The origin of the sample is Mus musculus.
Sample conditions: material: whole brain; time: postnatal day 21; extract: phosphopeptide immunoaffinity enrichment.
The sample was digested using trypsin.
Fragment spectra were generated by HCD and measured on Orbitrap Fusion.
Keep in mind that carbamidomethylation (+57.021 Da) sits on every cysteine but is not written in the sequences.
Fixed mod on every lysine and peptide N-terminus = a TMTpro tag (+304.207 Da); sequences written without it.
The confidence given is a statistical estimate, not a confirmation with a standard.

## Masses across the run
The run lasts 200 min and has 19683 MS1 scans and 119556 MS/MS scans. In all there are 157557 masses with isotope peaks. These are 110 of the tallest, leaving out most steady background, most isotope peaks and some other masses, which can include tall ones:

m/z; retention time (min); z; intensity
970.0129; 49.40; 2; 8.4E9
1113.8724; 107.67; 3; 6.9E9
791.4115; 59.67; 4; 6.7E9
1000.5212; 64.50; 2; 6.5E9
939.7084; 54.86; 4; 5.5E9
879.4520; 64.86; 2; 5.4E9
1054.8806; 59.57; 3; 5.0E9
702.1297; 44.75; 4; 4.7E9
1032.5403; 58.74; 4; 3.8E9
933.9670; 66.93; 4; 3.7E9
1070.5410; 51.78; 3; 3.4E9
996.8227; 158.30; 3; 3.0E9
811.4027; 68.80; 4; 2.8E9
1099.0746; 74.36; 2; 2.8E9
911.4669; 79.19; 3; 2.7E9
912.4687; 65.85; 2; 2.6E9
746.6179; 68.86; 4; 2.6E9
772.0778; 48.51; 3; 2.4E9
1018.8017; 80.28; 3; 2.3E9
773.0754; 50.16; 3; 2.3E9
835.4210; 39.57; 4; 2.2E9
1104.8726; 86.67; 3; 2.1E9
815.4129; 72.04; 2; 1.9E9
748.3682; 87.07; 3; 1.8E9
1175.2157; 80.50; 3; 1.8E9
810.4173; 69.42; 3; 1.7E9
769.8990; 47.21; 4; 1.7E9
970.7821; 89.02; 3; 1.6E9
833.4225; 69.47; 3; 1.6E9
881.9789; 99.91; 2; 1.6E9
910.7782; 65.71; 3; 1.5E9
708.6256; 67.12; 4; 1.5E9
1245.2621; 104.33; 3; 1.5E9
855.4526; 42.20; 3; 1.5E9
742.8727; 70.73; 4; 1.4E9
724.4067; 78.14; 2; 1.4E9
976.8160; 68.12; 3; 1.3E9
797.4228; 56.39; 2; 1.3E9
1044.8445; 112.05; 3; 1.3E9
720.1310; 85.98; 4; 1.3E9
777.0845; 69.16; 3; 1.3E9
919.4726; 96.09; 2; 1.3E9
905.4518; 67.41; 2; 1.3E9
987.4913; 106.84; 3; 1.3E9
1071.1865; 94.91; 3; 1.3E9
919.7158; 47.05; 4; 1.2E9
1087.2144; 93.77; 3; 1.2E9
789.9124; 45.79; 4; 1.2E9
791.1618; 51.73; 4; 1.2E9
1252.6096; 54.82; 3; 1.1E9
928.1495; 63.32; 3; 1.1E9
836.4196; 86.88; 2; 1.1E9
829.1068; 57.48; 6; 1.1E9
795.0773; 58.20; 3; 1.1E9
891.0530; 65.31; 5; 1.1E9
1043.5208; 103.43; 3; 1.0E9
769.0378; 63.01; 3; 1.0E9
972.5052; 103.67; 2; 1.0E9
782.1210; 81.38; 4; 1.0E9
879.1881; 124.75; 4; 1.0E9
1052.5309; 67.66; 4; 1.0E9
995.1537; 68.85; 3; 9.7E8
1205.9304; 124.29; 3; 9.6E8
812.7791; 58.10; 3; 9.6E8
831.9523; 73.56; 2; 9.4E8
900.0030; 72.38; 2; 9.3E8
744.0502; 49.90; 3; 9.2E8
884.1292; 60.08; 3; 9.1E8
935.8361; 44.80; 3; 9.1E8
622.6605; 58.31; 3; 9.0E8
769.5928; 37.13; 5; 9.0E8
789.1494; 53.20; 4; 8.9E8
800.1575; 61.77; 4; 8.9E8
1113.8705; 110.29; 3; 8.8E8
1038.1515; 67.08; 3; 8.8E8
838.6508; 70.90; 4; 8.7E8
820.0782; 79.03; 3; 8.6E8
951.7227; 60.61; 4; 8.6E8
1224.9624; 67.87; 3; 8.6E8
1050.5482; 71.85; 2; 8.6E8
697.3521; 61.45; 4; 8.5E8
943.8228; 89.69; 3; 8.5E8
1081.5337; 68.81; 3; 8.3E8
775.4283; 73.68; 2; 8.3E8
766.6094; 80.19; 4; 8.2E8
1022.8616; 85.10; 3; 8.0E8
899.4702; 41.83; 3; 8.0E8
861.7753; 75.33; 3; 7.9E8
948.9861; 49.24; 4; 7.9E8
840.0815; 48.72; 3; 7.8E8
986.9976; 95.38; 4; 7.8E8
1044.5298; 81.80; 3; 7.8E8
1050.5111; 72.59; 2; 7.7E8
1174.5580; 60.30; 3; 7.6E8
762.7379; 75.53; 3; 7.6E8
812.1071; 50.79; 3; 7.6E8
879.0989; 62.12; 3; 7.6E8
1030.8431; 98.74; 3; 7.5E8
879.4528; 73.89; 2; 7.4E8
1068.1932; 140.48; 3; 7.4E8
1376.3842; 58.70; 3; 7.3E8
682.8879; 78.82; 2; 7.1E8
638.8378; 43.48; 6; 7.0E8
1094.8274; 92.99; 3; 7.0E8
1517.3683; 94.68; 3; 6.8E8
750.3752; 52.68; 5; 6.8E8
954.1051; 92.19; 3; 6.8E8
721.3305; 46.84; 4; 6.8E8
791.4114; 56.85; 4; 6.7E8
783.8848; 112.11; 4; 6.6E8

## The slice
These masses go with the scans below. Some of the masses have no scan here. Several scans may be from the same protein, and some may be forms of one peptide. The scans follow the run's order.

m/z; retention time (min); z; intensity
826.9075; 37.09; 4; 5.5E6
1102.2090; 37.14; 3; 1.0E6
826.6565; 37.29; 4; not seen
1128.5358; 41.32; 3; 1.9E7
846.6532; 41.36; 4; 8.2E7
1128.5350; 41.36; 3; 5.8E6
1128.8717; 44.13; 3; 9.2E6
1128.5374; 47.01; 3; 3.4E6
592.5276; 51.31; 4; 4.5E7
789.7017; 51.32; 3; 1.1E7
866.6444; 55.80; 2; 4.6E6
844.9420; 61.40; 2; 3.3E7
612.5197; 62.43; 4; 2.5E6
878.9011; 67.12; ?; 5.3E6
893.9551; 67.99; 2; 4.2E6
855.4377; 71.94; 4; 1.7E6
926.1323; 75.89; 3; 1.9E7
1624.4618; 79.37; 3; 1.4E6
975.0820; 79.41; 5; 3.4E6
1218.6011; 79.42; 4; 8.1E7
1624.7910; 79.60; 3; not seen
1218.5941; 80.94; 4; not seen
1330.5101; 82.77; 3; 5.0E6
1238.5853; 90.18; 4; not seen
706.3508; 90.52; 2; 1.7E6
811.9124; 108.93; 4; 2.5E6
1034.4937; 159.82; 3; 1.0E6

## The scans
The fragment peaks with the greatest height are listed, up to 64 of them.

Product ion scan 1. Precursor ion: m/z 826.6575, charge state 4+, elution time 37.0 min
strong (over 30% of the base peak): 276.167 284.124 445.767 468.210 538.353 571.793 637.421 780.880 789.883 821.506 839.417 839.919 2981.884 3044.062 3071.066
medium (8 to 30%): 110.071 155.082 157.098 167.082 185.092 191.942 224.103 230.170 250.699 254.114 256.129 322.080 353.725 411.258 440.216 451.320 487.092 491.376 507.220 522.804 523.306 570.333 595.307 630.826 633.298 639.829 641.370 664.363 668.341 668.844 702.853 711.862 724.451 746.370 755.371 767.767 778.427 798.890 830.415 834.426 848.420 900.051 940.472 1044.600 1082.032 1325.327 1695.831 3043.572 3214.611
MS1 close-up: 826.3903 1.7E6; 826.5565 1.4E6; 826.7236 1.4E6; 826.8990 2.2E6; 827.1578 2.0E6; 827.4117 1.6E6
Fragment annotation: 110.071 imm(H) | 155.082 internal GP | 157.098 internal PS-CO | 167.082 internal PS-H2O | 185.092 internal PS | 256.129 internal GPT | 322.080 internal PGS[Phospho] | 353.725 y4-H2O++ | 411.258 y5++ | 445.767 y6-H3PO4++ | 451.320 y1 | 522.804 y8-H3PO4++ | 523.306 y8-H3PO4++ M+1 | 538.353 y2 | 570.333 b3 | 571.793 y8++ | 595.307 b10-H2O++ | 630.826 b11-H2O++ | 637.421 y3 | 639.829 b11++ | 641.370 b4 | 668.341 b12++ | 668.844 b12++ M+1 | 702.853 b13-H2O++ | 711.862 b13++ | 724.451 y4 | 746.370 b14-H2O++ | 755.371 b14++ | 778.427 b5 | 789.883 b15-H2O++ | 798.890 b15++ | 821.506 y5 | 839.417 b16-H2O++ | 839.919 b16-H2O++ M+1 | 848.420 b16++ | 940.472 b18++ | 1044.600 y8-H3PO4 | 1695.831 b16
Potential peptides:
- GAHAHSGPTSAGSSSVPSPGQPGS[Phospho]PSVSK (0.99)

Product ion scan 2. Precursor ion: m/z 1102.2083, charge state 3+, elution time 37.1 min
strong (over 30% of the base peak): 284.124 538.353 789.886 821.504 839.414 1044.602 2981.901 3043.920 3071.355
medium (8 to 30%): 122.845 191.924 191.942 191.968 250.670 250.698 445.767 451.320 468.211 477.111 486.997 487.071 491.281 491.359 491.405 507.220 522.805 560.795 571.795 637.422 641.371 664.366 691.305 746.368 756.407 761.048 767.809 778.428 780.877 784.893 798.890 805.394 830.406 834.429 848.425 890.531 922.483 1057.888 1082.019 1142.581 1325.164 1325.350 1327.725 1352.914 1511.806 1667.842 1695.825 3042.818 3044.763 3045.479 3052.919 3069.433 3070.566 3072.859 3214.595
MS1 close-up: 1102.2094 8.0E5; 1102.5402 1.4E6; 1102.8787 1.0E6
Against scan 1, this peptide measures about 1.00 Da heavier. The peaks in common include scan 1's b15++, b16, b16++, y1, y2, y3, y5 and y8++.
Fragment annotation: 284.124 internal PGQ[Deamidated] | 445.767 y6-H3PO4++ | 451.320 y1 | 468.211 internal PSPGQ[Deamidated] | 522.805 y8-H3PO4++ | 538.353 y2 | 560.795 b9++ | 571.795 y8++ | 637.422 y3 | 641.371 b4 | 664.366 y11-H3PO4++ | 746.368 b14-H2O++ | 756.407 y13-H3PO4++ | 778.428 b5 | 789.886 b15-H2O++ | 798.890 b15++ | 805.394 y13++ | 821.504 y5 | 839.414 b16-H2O++ | 848.425 b16++ | 890.531 y6-H3PO4 | 922.483 b7 | 1044.602 y8-H3PO4 | 1082.019 b21++ | 1142.581 y8 | 1327.725 y11-H3PO4 | 1511.806 y13-H3PO4 | 1667.842 a16 | 1695.825 b16
Potential peptides:
- GAHAHSGPTSAGSSSVPSPGQ[Deamidated]PGS[Phospho]PSVSK (0.90)

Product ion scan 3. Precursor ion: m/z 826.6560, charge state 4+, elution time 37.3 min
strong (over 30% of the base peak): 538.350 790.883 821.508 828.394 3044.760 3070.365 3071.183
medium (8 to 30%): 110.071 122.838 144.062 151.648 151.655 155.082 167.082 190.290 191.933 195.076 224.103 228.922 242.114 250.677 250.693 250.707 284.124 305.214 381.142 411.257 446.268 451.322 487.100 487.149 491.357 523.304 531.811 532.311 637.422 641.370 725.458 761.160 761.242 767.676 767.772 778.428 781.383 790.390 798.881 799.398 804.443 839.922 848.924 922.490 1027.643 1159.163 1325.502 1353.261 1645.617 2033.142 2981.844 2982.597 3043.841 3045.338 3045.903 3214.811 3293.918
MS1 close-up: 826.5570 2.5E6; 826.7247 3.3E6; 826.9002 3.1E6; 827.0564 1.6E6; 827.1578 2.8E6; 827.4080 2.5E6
The same precursor as scan 1 and at about the same time. A modification may sit on another residue here, which would move the fragments between the two sites. The peaks in common include scan 1's b4, b5, b15++, y1, y2, y3, y5 and y5++.
Fragment annotation: 110.071 imm(H) | 224.103 internal SGP-H2O | 242.114 internal SGP | 305.214 whole tag | 411.257 y5++ | 451.322 y1 | 523.304 y8-NH3++ | 531.811 y8++ | 532.311 y8++ M+1 | 538.350 y2 | 637.422 y3 | 641.370 b4 | 778.428 b5 | 798.881 b15++ | 821.508 y5 | 922.490 b7
Potential peptides:
- GAHAHSGPTSAGSSSVPS[Phospho]PGQPGSPSVSK (0.65)
- GAHAHSGPTSAGSSSVPSPGQPGS[Phospho]PSVSK (0.10)
Localization is not certain.

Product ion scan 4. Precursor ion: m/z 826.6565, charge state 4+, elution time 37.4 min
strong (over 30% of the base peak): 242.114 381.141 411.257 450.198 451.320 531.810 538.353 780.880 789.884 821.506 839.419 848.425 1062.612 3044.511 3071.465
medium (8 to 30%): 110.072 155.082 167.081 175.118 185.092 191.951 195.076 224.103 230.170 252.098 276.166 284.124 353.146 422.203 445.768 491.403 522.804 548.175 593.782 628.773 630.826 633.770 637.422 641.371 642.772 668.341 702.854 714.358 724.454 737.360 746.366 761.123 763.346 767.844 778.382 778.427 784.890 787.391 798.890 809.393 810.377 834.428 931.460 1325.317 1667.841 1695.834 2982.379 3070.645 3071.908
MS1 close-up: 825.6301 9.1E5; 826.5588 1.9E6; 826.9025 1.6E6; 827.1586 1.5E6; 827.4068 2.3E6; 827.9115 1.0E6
Fragment annotation: 110.072 imm(H) | 155.082 internal GP | 167.081 internal PS-H2O | 185.092 internal PS | 224.103 internal SGP-H2O | 242.114 internal SGP | 411.257 y5++ | 445.768 y6-H2O++ | 451.320 y1 | 522.804 y8-H2O++ | 531.810 y8++ | 538.353 y2 | 630.826 b11-H2O++ | 637.422 y3 | 641.371 b4 | 668.341 b12++ | 702.854 b13-H3PO4++ | 724.454 y4 | 746.366 b14-H3PO4++ | 778.427 b5 | 789.884 b15-H3PO4++ | 821.506 y5 | 839.419 b16-H3PO4++ | 931.460 b18-H3PO4++ | 1062.612 y8
Potential peptides:
- GAHAHSGPTSAGS[Phospho]SSVPSPGQPGSPSVSK (0.25)
- GAHAHS[Phospho]GPTSAGSSSVPSPGQPGSPSVSK (0.20)
- GAHAHSGPTS[Phospho]AGSSSVPSPGQPGSPSVSK (0.15)
- GAHAHSGPTSAGSSSVPS[Phospho]PGQPGSPSVSK (0.15)
Localization is not certain.

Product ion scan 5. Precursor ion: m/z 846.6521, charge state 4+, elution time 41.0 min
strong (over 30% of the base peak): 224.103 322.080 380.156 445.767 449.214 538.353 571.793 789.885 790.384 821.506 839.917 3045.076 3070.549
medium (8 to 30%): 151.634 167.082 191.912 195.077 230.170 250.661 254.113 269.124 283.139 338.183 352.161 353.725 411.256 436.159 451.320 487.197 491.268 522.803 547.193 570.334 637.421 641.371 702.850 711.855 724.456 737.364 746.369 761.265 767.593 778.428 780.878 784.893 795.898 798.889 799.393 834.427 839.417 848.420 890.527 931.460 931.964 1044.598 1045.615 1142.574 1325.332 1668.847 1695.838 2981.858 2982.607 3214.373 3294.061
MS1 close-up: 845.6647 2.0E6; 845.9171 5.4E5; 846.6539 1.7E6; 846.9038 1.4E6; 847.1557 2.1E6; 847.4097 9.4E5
Relative to scan 1, this peptide measures about 79.98 Da heavier. Shared peaks include that scan's b16++, y1, y2, y3, y4, y5, y5++ and y8++.
Fragment annotation: 283.139 internal PGQ | 322.080 internal S[Phospho]PG | 353.725 y4-H2O++ | 411.256 y5++ | 445.767 y6-H3PO4++ | 451.320 y1 | 522.803 y8-H3PO4++ | 538.353 y2 | 547.193 internal PS[Phospho]PGQ | 570.334 b3 | 571.793 y8++ | 637.421 y3 | 641.371 b4 | 702.850 b13-H2O++ | 711.855 b13++ | 724.456 y4 | 746.369 b14-H2O++ | 778.428 b5 | 789.885 b15-H2O++ | 790.384 b15-H2O++ M+1 | 795.898 y13-H3PO4++ | 798.889 b15++ | 799.393 b15++ M+1 | 821.506 y5 | 839.417 b16-H2O++ | 839.917 b16-H2O++ M+1 | 848.420 b16++ | 890.527 y6-H3PO4 | 931.460 b18-H3PO4++ | 931.964 b18-H3PO4++ M+1 | 1044.598 y8-H3PO4 | 1142.574 y8 | 1695.838 b16
Potential peptides:
- GAHAHSGPTSAGSSSVPS[Phospho]PGQPGS[Phospho]PSVSK (0.85)

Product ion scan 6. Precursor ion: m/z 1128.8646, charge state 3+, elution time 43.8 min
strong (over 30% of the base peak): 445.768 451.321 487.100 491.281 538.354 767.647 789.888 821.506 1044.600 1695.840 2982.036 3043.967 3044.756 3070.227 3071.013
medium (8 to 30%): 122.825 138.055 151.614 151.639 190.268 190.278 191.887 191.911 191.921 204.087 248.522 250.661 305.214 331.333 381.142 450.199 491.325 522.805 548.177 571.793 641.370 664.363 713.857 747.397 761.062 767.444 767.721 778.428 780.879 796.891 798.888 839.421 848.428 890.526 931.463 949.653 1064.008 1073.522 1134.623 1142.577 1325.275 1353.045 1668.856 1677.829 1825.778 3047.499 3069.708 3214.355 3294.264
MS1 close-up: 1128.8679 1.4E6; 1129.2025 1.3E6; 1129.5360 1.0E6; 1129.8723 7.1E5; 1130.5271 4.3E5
Relative to scan 2, the neutral mass is about 79.97 Da heavier. The peaks in common include scan 2's b15++, b16, b16++, y1, y2, y5, y8 and y8++.
Fragment annotation: 305.214 whole tag | 445.768 y6-H3PO4++ | 451.321 y1 | 522.805 y8-H3PO4++ | 538.354 y2 | 548.177 internal PS[Phospho]PGQ[Deamidated] | 571.793 y8++ | 641.370 b4 | 664.363 y11-H3PO4++ | 778.428 b5 | 789.888 b15-H2O++ | 798.888 b15++ | 821.506 y5 | 839.421 b16-H2O++ | 848.428 b16++ | 890.526 y6-H3PO4 | 931.463 b18-H3PO4++ | 1044.600 y8-H3PO4 | 1142.577 y8 | 1677.829 b16-H2O | 1695.840 b16
Potential peptides:
- GAHAHSGPTSAGSSSVPS[Phospho]PGQ[Deamidated]PGS[Phospho]PSVSK (0.70)
- GAHAHSGPTSAGSSSVPS[Phospho]PGQPGS[Phospho]PSVSK isolated at M+1 (0.15)
The extra dalton could be deamidation or an isotope peak.

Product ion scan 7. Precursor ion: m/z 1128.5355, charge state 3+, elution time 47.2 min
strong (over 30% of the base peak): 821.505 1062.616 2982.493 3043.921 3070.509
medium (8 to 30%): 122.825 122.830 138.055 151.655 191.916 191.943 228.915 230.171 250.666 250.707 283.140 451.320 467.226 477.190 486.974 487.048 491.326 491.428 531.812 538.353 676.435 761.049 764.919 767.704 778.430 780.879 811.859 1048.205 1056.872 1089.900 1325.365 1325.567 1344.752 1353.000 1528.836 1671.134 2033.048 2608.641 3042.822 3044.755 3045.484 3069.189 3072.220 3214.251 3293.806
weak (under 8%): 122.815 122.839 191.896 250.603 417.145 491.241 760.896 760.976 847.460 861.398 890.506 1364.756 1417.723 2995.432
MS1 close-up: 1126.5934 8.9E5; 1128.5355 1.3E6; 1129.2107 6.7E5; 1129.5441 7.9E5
Fragment annotation: 451.320 y1 | 531.812 y8++ | 538.353 y2 | 764.919 y13++ | 778.430 b5 | 821.505 y5 | 847.460 b6-H3PO4 | 1062.616 y8 | 1344.752 y11 | 1528.836 y13
Potential peptides:
- GAHAHS[Phospho]GPTS[Phospho]AGSSSVPSPGQPGSPSVSK (0.10)
- GAHAHS[Phospho]GPTSAGS[Phospho]SSVPSPGQPGSPSVSK (0.10)
- GAHAHS[Phospho]GPTSAGSS[Phospho]SVPSPGQPGSPSVSK (0.10)
- GAHAHS[Phospho]GPTSAGSSS[Phospho]VPSPGQPGSPSVSK (0.10)
Localization is not certain.

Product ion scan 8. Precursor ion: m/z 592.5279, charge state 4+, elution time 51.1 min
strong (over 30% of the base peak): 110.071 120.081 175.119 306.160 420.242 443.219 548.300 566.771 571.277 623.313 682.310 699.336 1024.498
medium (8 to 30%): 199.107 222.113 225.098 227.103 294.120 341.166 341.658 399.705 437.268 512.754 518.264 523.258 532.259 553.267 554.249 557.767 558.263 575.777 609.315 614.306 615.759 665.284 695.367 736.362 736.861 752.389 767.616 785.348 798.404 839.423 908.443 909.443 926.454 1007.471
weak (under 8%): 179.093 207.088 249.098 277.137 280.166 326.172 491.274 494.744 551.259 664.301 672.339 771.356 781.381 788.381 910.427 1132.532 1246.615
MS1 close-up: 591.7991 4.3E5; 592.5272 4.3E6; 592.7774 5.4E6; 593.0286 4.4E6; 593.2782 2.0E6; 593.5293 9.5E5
Fragment annotation: 110.071 imm(H) | 120.081 imm(F) | 175.119 y1 | 199.107 internal PE-CO | 207.088 internal SH-H2O | 222.113 y3++ | 225.098 internal SH | 227.103 internal PE | 306.160 y2 | 326.172 internal PEV | 341.658 y5-NH3++ | 399.705 y6++ | 420.242 b1 | 443.219 y3 | 512.754 y8++ | 523.258 b7-H2O++ | 532.259 b7++ | 548.300 b2 | 553.267 y4-H2O | 554.249 y4-NH3 | 566.771 b8-H3PO4++ | 571.277 y4 | 615.759 b8++ | 623.313 b9-H3PO4++ | 672.339 y11-H3PO4++ | 682.310 y5-NH3 | 695.367 b3 | 699.336 y5 | 736.362 b11-H3PO4++ | 736.861 b11-H3PO4++ M+1 | 752.389 b4 | 781.381 y6-NH3 | 785.348 b11++ | 798.404 y6 | 839.423 b5 | 908.443 b6-H2O | 910.427 y7-NH3 | 926.454 b6 | 1007.471 y8-NH3 | 1024.498 y8 | 1132.532 b8-H3PO4
Potential peptides:
- DQFGSSHS[Phospho]LPEVQQHMR (0.98)

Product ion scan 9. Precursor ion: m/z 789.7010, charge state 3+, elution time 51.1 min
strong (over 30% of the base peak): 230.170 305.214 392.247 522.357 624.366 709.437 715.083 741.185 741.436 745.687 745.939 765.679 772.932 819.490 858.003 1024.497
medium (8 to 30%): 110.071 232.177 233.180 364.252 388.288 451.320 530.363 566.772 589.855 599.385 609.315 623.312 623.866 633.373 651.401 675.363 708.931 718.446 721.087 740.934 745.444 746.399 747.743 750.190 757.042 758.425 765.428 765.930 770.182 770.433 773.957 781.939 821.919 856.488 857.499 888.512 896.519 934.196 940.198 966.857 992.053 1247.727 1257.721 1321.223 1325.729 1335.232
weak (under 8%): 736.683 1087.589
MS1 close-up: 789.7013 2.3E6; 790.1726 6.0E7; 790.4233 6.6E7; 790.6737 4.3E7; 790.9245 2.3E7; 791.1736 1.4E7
Fragment annotation: 110.071 imm(H) | 305.214 whole tag | 392.247 a1 | 566.772 b8-H3PO4++ | 623.312 b9-H3PO4++ | 757.042 prec-H3PO4+++ | 1024.497 y8
Potential peptides:
- DQFGS[Phospho]SHSLPEVQQHMR (0.30)
- DQFGSS[Phospho]HSLPEVQQHMR (0.15)
- DQFGSSHS[Phospho]LPEVQQHMR (0.10)
Localization is not certain.

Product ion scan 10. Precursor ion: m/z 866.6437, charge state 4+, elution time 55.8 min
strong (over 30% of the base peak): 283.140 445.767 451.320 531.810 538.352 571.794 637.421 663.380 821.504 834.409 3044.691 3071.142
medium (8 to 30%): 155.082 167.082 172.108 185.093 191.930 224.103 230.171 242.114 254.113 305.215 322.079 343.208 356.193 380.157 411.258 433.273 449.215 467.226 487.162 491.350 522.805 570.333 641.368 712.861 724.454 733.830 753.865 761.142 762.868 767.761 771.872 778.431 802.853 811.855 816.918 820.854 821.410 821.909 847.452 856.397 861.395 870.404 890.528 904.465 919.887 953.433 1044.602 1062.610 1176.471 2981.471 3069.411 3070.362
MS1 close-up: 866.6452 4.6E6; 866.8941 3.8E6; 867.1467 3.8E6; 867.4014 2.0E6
Fragment annotation: 155.082 internal GP | 167.082 internal PS-H2O | 185.093 internal PS | 283.140 internal PGQ | 305.215 whole tag | 322.079 internal S[Phospho]GP | 411.258 y5++ | 433.273 b2 | 445.767 y6-H3PO4++ | 451.320 y1 | 522.805 y8-H3PO4++ | 538.352 y2 | 570.333 b3 | 571.794 y8++ | 637.421 y3 | 641.368 b4 | 712.861 y11++ | 724.454 y4 | 778.431 b5 | 821.504 y5 | 847.452 b6-H3PO4 | 890.528 y6-H3PO4 | 904.465 b7-H3PO4 | 1044.602 y8-H3PO4
Potential peptides:
- GAHAHS[Phospho]GPTSAGSSSVPS[Phospho]PGQPGS[Phospho]PSVSK (0.15)
- GAHAHSGPTSAGSSS[Phospho]VPS[Phospho]PGQPGS[Phospho]PSVSK (0.10)
- GAHAHSGPTSAGSS[Phospho]SVPS[Phospho]PGQPGS[Phospho]PSVSK (0.10)
- GAHAHSGPTS[Phospho]AGSSSVPS[Phospho]PGQPGS[Phospho]PSVSK (0.10)
Localization is not certain.

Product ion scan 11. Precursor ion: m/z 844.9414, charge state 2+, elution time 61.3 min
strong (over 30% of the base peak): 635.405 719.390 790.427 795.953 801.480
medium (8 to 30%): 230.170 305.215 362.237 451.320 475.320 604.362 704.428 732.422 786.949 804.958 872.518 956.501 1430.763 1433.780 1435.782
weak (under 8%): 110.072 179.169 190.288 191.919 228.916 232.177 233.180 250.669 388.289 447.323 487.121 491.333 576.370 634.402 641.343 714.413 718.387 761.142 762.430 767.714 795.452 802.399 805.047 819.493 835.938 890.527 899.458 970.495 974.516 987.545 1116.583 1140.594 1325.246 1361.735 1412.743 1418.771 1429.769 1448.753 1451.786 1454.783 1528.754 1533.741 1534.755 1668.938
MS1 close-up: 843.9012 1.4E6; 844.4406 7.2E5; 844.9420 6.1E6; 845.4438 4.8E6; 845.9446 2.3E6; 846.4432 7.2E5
Fragment annotation: 305.215 whole tag | 362.237 b1 | 447.323 a2 | 451.320 y1 | 475.320 b2 | 576.370 a3 | 604.362 b3 | 635.405 y3 | 704.428 y4-H3PO4 | 719.390 b4 | 762.430 a5 | 790.427 b5 | 795.953 prec-H3PO4++ | 801.480 y5-H3PO4 | 802.399 y4 | 835.938 prec-H2O++ | 872.518 y6-H3PO4 | 899.458 y5 | 956.501 b7-H3PO4 | 970.495 y6 | 987.545 y7-H3PO4 | 1116.583 y8-H3PO4 | 1140.594 b9-H3PO4
Potential peptides:
- GLEDAPS[Phospho]PSK (0.98)

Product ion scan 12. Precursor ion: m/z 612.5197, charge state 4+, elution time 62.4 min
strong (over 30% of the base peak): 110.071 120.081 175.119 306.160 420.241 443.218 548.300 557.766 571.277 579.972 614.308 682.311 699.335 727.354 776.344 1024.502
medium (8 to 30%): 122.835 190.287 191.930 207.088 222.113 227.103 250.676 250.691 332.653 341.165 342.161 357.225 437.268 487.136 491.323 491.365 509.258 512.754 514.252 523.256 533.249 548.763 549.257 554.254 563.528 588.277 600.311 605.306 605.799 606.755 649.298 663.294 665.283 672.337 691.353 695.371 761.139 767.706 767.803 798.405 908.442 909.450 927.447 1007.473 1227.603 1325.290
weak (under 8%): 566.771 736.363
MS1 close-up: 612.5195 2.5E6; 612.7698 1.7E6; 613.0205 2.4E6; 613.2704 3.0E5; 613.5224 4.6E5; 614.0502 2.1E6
Relative to scan 8, this peptide measures about 79.97 Da heavier. The peaks in common include scan 8's y2, y3, y3++, y4, y5, y6, y8 and y8++.
Fragment annotation: 110.071 imm(H) | 120.081 imm(F) | 175.119 y1 | 222.113 y3++ | 227.103 internal PE | 306.160 y2 | 420.241 b1 | 443.218 y3 | 512.754 y8++ | 523.256 b7-H3PO4++ | 548.300 b2 | 554.254 y4-NH3 | 571.277 y4 | 606.755 b8-H3PO4++ | 663.294 b9-H3PO4++ | 672.337 y11-H3PO4++ | 682.311 y5-NH3 | 695.371 b3 | 699.335 y5 | 776.344 b11-H3PO4++ | 798.405 y6 | 908.442 b6-H3PO4 | 909.450 b6-H3PO4 M+1 | 927.447 y7 | 1007.473 y8-NH3 | 1024.502 y8
Potential peptides:
- DQFGS[Phospho]SHS[Phospho]LPEVQQHMR (0.50)
- DQFGSS[Phospho]HS[Phospho]LPEVQQHMR (0.45)
Localization is not certain.

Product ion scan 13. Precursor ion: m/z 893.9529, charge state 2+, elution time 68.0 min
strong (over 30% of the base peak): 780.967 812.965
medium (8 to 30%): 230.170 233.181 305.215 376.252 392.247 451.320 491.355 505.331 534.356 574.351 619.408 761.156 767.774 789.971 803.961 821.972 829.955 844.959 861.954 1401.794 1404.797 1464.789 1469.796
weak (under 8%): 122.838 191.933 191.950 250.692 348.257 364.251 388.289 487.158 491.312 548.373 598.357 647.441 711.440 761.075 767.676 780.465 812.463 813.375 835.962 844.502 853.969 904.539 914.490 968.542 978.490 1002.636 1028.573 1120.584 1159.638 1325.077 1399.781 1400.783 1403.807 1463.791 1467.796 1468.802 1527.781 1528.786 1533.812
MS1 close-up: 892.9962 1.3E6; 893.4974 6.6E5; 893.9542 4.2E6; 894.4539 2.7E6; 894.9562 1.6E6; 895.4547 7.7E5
Fragment annotation: 305.215 whole tag | 364.251 a1 | 392.247 b1 | 451.320 y1 | 505.331 b2 | 534.356 y2-CH4SO | 574.351 b3-H3PO4 | 598.357 y2 | 647.441 y3-CH4SO | 711.440 y3 | 844.959 prec-H3PO4++ | 861.954 prec-CH4SO++ | 904.539 y5-CH4SO | 968.542 y5 | 978.490 b6-H3PO4
Potential peptides:
- SIS[Phospho]M[Oxidation]EQLM[Oxidation]K (0.99)

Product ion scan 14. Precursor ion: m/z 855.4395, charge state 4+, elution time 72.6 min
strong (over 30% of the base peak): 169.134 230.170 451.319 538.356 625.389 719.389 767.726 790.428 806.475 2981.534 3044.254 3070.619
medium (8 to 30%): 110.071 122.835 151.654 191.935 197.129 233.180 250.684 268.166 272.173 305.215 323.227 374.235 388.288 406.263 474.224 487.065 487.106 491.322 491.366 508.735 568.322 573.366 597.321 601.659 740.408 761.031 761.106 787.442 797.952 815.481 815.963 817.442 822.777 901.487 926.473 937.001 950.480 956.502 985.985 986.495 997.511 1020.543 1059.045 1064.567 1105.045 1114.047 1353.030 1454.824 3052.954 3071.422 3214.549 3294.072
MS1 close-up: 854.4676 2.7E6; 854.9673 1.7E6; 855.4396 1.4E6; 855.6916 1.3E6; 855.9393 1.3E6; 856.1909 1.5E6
Compared with scan 11, this peptide measures about 1729.86 Da heavier. The peaks in common include that scan's b4, b5 and y1.
Fragment annotation: 268.166 internal APV | 305.215 whole tag | 451.319 y1 | 538.356 y2 | 597.321 y9++ | 625.389 y3 | 719.389 b4 | 740.408 y4 | 790.428 b5 | 901.487 b13-H3PO4++ | 926.473 y6 | 937.001 b14-H3PO4++ | 950.480 b13++ | 956.502 b7-H3PO4 | 985.985 b14++ | 986.495 b14++ M+1 | 997.511 y7 | 1064.567 b17-H3PO4++ | 1105.045 b17-NH3++
Potential peptides:
- GLEDAPS[Phospho]PSKGGDAPSAPVAADDSSK (0.85)
- GLEDAPSPS[Phospho]KGGDAPSAPVAADDSSK (0.05)
Localization is not certain.

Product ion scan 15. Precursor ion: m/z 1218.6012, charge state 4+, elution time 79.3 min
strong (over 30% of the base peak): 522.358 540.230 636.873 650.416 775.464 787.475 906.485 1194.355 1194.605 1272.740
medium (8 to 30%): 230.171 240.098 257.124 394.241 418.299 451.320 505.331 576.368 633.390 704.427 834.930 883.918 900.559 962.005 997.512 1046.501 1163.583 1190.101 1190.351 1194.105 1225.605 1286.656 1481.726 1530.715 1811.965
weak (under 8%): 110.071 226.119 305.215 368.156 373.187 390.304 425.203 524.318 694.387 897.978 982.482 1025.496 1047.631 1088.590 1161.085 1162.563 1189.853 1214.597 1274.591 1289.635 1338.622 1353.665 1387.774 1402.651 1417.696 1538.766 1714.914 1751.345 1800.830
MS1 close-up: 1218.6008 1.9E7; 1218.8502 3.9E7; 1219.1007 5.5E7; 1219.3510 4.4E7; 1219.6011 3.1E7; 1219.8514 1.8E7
Fragment annotation: 110.071 imm(H) | 226.119 internal QP | 257.124 internal QQ | 305.215 whole tag | 373.187 internal PQF | 390.304 a1 | 394.241 y4++ | 418.299 b1 | 425.203 internal PPTE | 451.320 y1 | 505.331 b2 | 522.358 y2 | 524.318 y6++ | 540.230 internal PPTED | 576.368 b3 | 633.390 b4 | 636.873 y8++ | 650.416 y3 | 694.387 y9++ | 704.427 b5 | 775.464 b6 | 787.475 y4 | 834.930 b14-H3PO4++ | 883.918 b14++ | 897.978 y13-NH3++ | 900.559 y5 | 906.485 y13++ | 962.005 y14-NH3++ | 997.512 b17-H3PO4++ | 1046.501 b17++ | 1047.631 y6 | 1088.590 b9 | 1161.085 b20-H3PO4++ | 1194.105 prec-H3PO4++++ | 1194.355 prec-H3PO4++++ M+1 | 1194.605 prec-H3PO4++++ M+2 | 1225.605 b21-H3PO4++ | 1272.740 y8 | 1274.591 b21++ | 1286.656 b11-H3PO4 | 1289.635 b22-H3PO4++ | 1338.622 b22++ | 1353.665 b23-H3PO4++ | 1387.774 y9 | 1402.651 b23++ | 1417.696 b24-H3PO4++ | 1481.726 b25-H3PO4++ | 1530.715 b25++ | 1714.914 y12 | 1751.345 b30-H3PO4++ | 1811.965 y13
Potential peptides:
- LSAGAAPSEES[Phospho]PERPVEPTEEQQQQPPTEDPQFLHQAK (0.98)

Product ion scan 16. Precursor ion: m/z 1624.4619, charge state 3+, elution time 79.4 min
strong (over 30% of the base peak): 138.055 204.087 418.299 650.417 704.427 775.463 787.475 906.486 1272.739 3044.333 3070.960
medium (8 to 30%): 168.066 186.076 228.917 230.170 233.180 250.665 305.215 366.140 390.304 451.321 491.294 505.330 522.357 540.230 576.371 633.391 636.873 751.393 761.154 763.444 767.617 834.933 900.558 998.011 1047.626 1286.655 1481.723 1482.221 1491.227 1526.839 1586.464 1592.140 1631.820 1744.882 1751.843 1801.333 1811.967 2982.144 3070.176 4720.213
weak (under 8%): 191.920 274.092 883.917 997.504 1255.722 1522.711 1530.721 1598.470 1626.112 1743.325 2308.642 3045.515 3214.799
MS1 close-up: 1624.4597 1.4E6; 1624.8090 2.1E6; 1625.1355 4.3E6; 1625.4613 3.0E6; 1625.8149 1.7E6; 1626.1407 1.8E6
Same neutral mass as scan 15, at another charge and at about the same time. Shared peaks include scan 15's y3, y4, y5, y6, y8, y8++, y13 and y13++.
Fragment annotation: 305.215 whole tag | 390.304 a1 | 418.299 b1 | 451.321 y1 | 505.330 b2 | 522.357 y2 | 540.230 internal PPTED | 576.371 b3 | 633.391 b4 | 636.873 y8++ | 650.417 y3 | 704.427 b5 | 751.393 internal PQFLHQ | 775.463 b6 | 787.475 y4 | 834.933 b14-H3PO4++ | 883.917 b14++ | 900.558 y5 | 906.486 y13++ | 997.504 b17-H3PO4++ | 998.011 b17-H3PO4++ M+1 | 1047.626 y6 | 1255.722 y8-NH3 | 1272.739 y8 | 1286.655 b11-H3PO4 | 1481.723 b25-H3PO4++ | 1482.221 b25-H3PO4++ M+1 | 1530.721 b25++ | 1811.967 y13
Potential peptides:
- LSAGAAPSEES[Phospho]PERPVEPTEEQQQQPPTEDPQFLHQAK (0.55)
- LSAGAAPS[Phospho]EESPERPVEPTEEQQQQPPTEDPQFLHQAK (0.35)
Localization is not certain.

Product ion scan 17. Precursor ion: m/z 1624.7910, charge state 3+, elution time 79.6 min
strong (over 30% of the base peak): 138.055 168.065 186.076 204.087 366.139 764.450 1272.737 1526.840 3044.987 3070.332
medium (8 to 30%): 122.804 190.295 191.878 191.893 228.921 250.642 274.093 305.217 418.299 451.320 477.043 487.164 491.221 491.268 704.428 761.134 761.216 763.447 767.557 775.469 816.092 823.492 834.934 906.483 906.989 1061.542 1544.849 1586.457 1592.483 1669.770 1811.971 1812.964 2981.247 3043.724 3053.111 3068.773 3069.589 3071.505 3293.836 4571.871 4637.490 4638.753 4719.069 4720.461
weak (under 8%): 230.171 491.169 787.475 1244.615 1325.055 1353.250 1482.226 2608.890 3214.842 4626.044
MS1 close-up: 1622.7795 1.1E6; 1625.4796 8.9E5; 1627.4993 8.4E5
Fragment annotation: 305.217 whole tag | 418.299 b1 | 451.320 y1 | 704.428 b5 | 775.469 b6 | 787.475 y4 | 834.934 b14-H3PO4++ | 906.483 y13++ | 906.989 y13++ M+1 | 1272.737 y8 | 1669.770 b28-NH3++ | 1811.971 y13 | 1812.964 y13 M+1
Potential peptides:
- LSAGAAPS[Phospho]EESPERPVEPTEEQQQQPPTEDPQFLHQAK isolated at M+1 (0.20)
- LSAGAAPSEES[Phospho]PERPVEPTEEQQQQPPTEDPQFLHQAK isolated at M+1 (0.20)
- LSAGAAPS[Phospho]EESPERPVEPTEEQQQQ[Deamidated]PPTEDPQFLHQAK (0.05)
- LSAGAAPS[Phospho]EESPERPVEPTEEQ[Deamidated]QQQPPTEDPQFLHQAK (0.05)

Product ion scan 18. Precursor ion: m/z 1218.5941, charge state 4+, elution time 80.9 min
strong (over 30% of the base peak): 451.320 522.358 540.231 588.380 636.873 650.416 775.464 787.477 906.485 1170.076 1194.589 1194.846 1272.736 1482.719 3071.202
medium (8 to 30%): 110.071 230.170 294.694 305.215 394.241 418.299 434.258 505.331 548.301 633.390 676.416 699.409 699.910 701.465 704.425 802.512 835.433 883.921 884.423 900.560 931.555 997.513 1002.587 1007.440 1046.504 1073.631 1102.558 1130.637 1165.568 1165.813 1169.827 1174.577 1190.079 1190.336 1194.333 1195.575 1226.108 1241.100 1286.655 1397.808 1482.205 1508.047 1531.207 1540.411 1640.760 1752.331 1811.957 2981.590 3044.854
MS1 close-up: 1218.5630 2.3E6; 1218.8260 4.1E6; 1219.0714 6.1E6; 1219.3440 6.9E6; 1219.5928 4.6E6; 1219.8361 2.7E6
Same precursor as scan 15, but 2 min later. Shared peaks include that scan's y3, y4, y4++, y5, y8, y8++, y13 and y13++.
Fragment annotation: 110.071 imm(H) | 305.215 whole tag | 394.241 y4++ | 418.299 b1 | 451.320 y1 | 505.331 b2 | 522.358 y2 | 540.231 internal PPTED | 633.390 b4 | 636.873 y8++ | 650.416 y3 | 704.425 b5 | 775.464 b6 | 787.477 y4 | 883.921 b14++ | 884.423 b14++ M+1 | 900.560 y5 | 906.485 y13++ | 997.513 b17-H3PO4++ | 1046.504 b17++ | 1272.736 y8 | 1286.655 b11-H3PO4 | 1811.957 y13
Potential peptides:
- LSAGAAPSEES[Phospho]PERPVEPTEEQQQQPPTEDPQFLHQAK (0.70)
- LSAGAAPS[Phospho]EESPERPVEPTEEQQQQPPTEDPQFLHQAK (0.20)
Localization is not certain.

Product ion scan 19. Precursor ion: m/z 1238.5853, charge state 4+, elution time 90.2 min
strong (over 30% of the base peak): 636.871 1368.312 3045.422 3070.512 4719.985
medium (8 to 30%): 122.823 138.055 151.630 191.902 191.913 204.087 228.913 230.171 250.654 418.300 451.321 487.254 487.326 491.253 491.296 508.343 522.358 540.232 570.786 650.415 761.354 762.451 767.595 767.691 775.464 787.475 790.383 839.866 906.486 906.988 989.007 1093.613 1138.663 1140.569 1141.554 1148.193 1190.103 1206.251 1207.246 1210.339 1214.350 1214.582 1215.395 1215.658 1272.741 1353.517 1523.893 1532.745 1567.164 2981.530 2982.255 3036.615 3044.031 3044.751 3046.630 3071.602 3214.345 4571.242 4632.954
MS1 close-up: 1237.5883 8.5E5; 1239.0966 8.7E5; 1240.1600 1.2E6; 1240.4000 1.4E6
Fragment annotation: 418.300 b1 | 451.321 y1 | 487.326 b2-H2O | 522.358 y2 | 636.871 y8++ | 650.415 y3 | 775.464 b6 | 787.475 y4 | 906.486 y13++ | 906.988 y13++ M+1 | 1272.741 y8
Potential peptides:
- LSAGAAPS[Phospho]EES[Phospho]PERPVEPTEEQQQQPPTEDPQFLHQAK (0.35)
- LSAGAAPSEES[Phospho]PERPVEPT[Phospho]EEQQQQPPTEDPQFLHQAK (0.15)
- LSAGAAPS[Phospho]EESPERPVEPT[Phospho]EEQQQQPPTEDPQFLHQAK (0.05)
Localization is not certain.

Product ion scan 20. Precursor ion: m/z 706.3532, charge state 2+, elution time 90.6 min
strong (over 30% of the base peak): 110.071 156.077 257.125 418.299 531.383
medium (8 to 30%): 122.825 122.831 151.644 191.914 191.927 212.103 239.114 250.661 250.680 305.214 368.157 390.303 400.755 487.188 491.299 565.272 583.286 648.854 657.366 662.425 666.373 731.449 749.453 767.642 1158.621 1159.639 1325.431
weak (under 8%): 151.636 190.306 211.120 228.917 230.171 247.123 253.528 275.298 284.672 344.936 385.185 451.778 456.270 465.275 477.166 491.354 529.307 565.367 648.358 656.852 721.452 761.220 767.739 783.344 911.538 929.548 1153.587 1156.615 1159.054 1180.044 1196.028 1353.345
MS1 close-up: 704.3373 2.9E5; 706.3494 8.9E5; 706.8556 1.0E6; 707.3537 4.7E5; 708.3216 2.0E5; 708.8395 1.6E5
Fragment annotation: 110.071 imm(H) | 156.077 y1 | 239.114 y2-H2O | 257.125 y2 | 305.214 whole tag | 368.157 y3-NH3 | 385.185 y3 | 390.303 a1 | 418.299 b1 | 531.383 b2 | 565.272 y5-H2O | 583.286 y5 | 657.366 prec-H3PO4++ | 662.425 b3 | 731.449 b4-H3PO4 | 783.344 y7-H3PO4 | 929.548 b6-H3PO4
Potential peptides:
- LLMS[Phospho]PTQTH (0.95)
- LLMSPT[Phospho]QTH (0.05)
Localization is not certain.

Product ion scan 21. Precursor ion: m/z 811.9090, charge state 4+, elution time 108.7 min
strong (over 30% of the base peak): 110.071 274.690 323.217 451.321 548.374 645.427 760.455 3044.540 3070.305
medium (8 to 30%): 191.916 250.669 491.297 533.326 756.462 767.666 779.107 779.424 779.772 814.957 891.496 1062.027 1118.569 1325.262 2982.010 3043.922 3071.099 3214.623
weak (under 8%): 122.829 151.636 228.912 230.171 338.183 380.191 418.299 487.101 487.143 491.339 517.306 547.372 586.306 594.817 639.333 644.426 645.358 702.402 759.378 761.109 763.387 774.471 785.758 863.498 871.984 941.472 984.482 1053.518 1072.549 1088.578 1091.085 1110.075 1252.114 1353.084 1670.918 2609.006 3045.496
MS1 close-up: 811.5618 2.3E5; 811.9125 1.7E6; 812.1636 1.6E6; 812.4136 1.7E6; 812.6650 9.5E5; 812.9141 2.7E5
Fragment annotation: 110.071 imm(H) | 274.690 y2++ | 323.217 y3++ | 380.191 internal HLE | 418.299 b1 | 451.321 y1 | 533.326 b2 | 548.374 y2 | 645.427 y3 | 702.402 y9++ | 756.462 y4-H2O | 760.455 b4 | 774.471 y4 | 814.957 y11++ | 863.498 a5 | 871.984 y12++ | 891.496 b5 | 1062.027 b16-H3PO4++ | 1118.569 b17-H3PO4++
Potential peptides:
- LDLNMLS[Phospho]DSENPQHLELHEPPK (0.90)
- LDLNMLSDS[Phospho]ENPQHLELHEPPK (0.05)
Localization is not certain.

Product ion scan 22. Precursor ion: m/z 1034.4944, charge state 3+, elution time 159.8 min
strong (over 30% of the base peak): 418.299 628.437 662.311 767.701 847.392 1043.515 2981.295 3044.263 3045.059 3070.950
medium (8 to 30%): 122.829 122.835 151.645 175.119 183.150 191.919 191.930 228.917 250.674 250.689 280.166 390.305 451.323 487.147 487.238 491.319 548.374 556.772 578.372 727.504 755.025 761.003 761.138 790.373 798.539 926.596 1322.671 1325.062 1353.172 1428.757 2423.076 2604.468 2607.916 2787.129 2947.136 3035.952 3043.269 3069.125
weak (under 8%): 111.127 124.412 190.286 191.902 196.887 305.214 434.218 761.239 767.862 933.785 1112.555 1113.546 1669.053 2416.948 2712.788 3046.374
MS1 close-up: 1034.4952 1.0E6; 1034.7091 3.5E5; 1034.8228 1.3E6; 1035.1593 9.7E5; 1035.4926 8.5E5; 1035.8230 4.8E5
Fragment annotation: 175.119 y1 | 305.214 whole tag | 390.305 a1 | 418.299 b1 | 434.218 y4 | 556.772 y11-H3PO4++ | 628.437 b3 | 662.311 y6 | 727.504 b4 | 790.373 y7 | 798.539 b5 | 847.392 y8 | 926.596 b6 | 1043.515 y10 | 1322.671 y13-H3PO4
Potential peptides:
- IPIVAQNSEEES[Phospho]PLS[Phospho]PVGQPMGMAR (0.55)
- IPIVAQNS[Phospho]EEESPLS[Phospho]PVGQPMGMAR (0.40)
Localization is not certain.

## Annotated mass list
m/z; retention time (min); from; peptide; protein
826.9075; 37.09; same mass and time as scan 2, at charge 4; GAHAHSGPTSAGSSSVPSPGQ[Deamidated]PGS[Phospho]PSVSK; Pclo
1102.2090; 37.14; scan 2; GAHAHSGPTSAGSSSVPSPGQ[Deamidated]PGS[Phospho]PSVSK; Pclo
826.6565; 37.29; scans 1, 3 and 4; GAHAHSGPTSAGSSSVPSPGQPGS[Phospho]PSVSK; Pclo
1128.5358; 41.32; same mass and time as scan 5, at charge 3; GAHAHSGPTSAGSSSVPS[Phospho]PGQPGS[Phospho]PSVSK; Pclo
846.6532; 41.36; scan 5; GAHAHSGPTSAGSSSVPS[Phospho]PGQPGS[Phospho]PSVSK; Pclo
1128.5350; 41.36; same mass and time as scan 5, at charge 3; GAHAHSGPTSAGSSSVPS[Phospho]PGQPGS[Phospho]PSVSK; Pclo
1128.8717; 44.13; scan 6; GAHAHSGPTSAGSSSVPS[Phospho]PGQ[Deamidated]PGS[Phospho]PSVSK (uncertain); Pclo
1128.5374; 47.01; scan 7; GAHAHS[Phospho]GPTS[Phospho]AGSSSVPSPGQPGSPSVSK (only a guess); Pclo, if the peptide is right
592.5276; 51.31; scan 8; DQFGSSHS[Phospho]LPEVQQHMR; Pclo
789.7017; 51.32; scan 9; DQFGS[Phospho]SHSLPEVQQHMR (only a guess); Pclo, if the peptide is right
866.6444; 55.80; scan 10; GAHAHS[Phospho]GPTSAGSSSVPS[Phospho]PGQPGS[Phospho]PSVSK (only a guess); Pclo, if the peptide is right
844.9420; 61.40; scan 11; GLEDAPS[Phospho]PSK; Tspyl4
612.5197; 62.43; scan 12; DQFGS[Phospho]SHS[Phospho]LPEVQQHMR (site uncertain); Pclo
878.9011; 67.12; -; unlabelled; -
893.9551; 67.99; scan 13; SIS[Phospho]M[Oxidation]EQLM[Oxidation]K; Pclo
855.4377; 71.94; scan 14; GLEDAPS[Phospho]PSKGGDAPSAPVAADDSSK (site uncertain); Tspyl4
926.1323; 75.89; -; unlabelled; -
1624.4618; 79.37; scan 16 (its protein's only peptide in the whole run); LSAGAAPSEES[Phospho]PERPVEPTEEQQQQPPTEDPQFLHQAK (site uncertain); Syap1 (rests on one peptide)
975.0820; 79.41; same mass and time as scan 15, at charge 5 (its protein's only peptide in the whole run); LSAGAAPSEES[Phospho]PERPVEPTEEQQQQPPTEDPQFLHQAK; Syap1 (rests on one peptide)
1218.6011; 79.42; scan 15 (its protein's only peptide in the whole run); LSAGAAPSEES[Phospho]PERPVEPTEEQQQQPPTEDPQFLHQAK; Syap1 (rests on one peptide)
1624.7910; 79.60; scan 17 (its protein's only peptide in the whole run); LSAGAAPS[Phospho]EESPERPVEPTEEQQQQPPTEDPQFLHQAK isolated at M+1 (only a guess); Syap1, if the peptide is right (rests on one peptide)
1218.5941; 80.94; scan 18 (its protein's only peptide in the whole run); LSAGAAPSEES[Phospho]PERPVEPTEEQQQQPPTEDPQFLHQAK (site uncertain); Syap1 (rests on one peptide)
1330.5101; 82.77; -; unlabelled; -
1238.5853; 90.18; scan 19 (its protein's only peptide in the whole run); LSAGAAPS[Phospho]EES[Phospho]PERPVEPTEEQQQQPPTEDPQFLHQAK (only a guess); Syap1, if the peptide is right (rests on one peptide)
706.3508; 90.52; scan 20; LLMS[Phospho]PTQTH (site uncertain); Pclo
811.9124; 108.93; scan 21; LDLNMLS[Phospho]DSENPQHLELHEPPK (site uncertain); Pclo
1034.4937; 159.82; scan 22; IPIVAQNSEEES[Phospho]PLS[Phospho]PVGQPMGMAR (site uncertain); Pclo

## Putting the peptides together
- Scans 1, 2, 5, 6, 8, 12, 13, 20, 21 and 22: 6 peptides of Protein piccolo (Pclo, Q9QYX7). These scans cover residues 4279-4303, 4318-4334, 4516-4537, 4575-4603, 4704-4712 and 5060-5068 of its 5068 residues. Scans 3, 4, 7, 9 and 10 may belong here too.
- Scans 11 and 14: 2 peptides of Testis-specific Y-encoded-like protein 4 (Tspyl4, Q8VD63). These scans cover residues 81-106 of its 406 residues.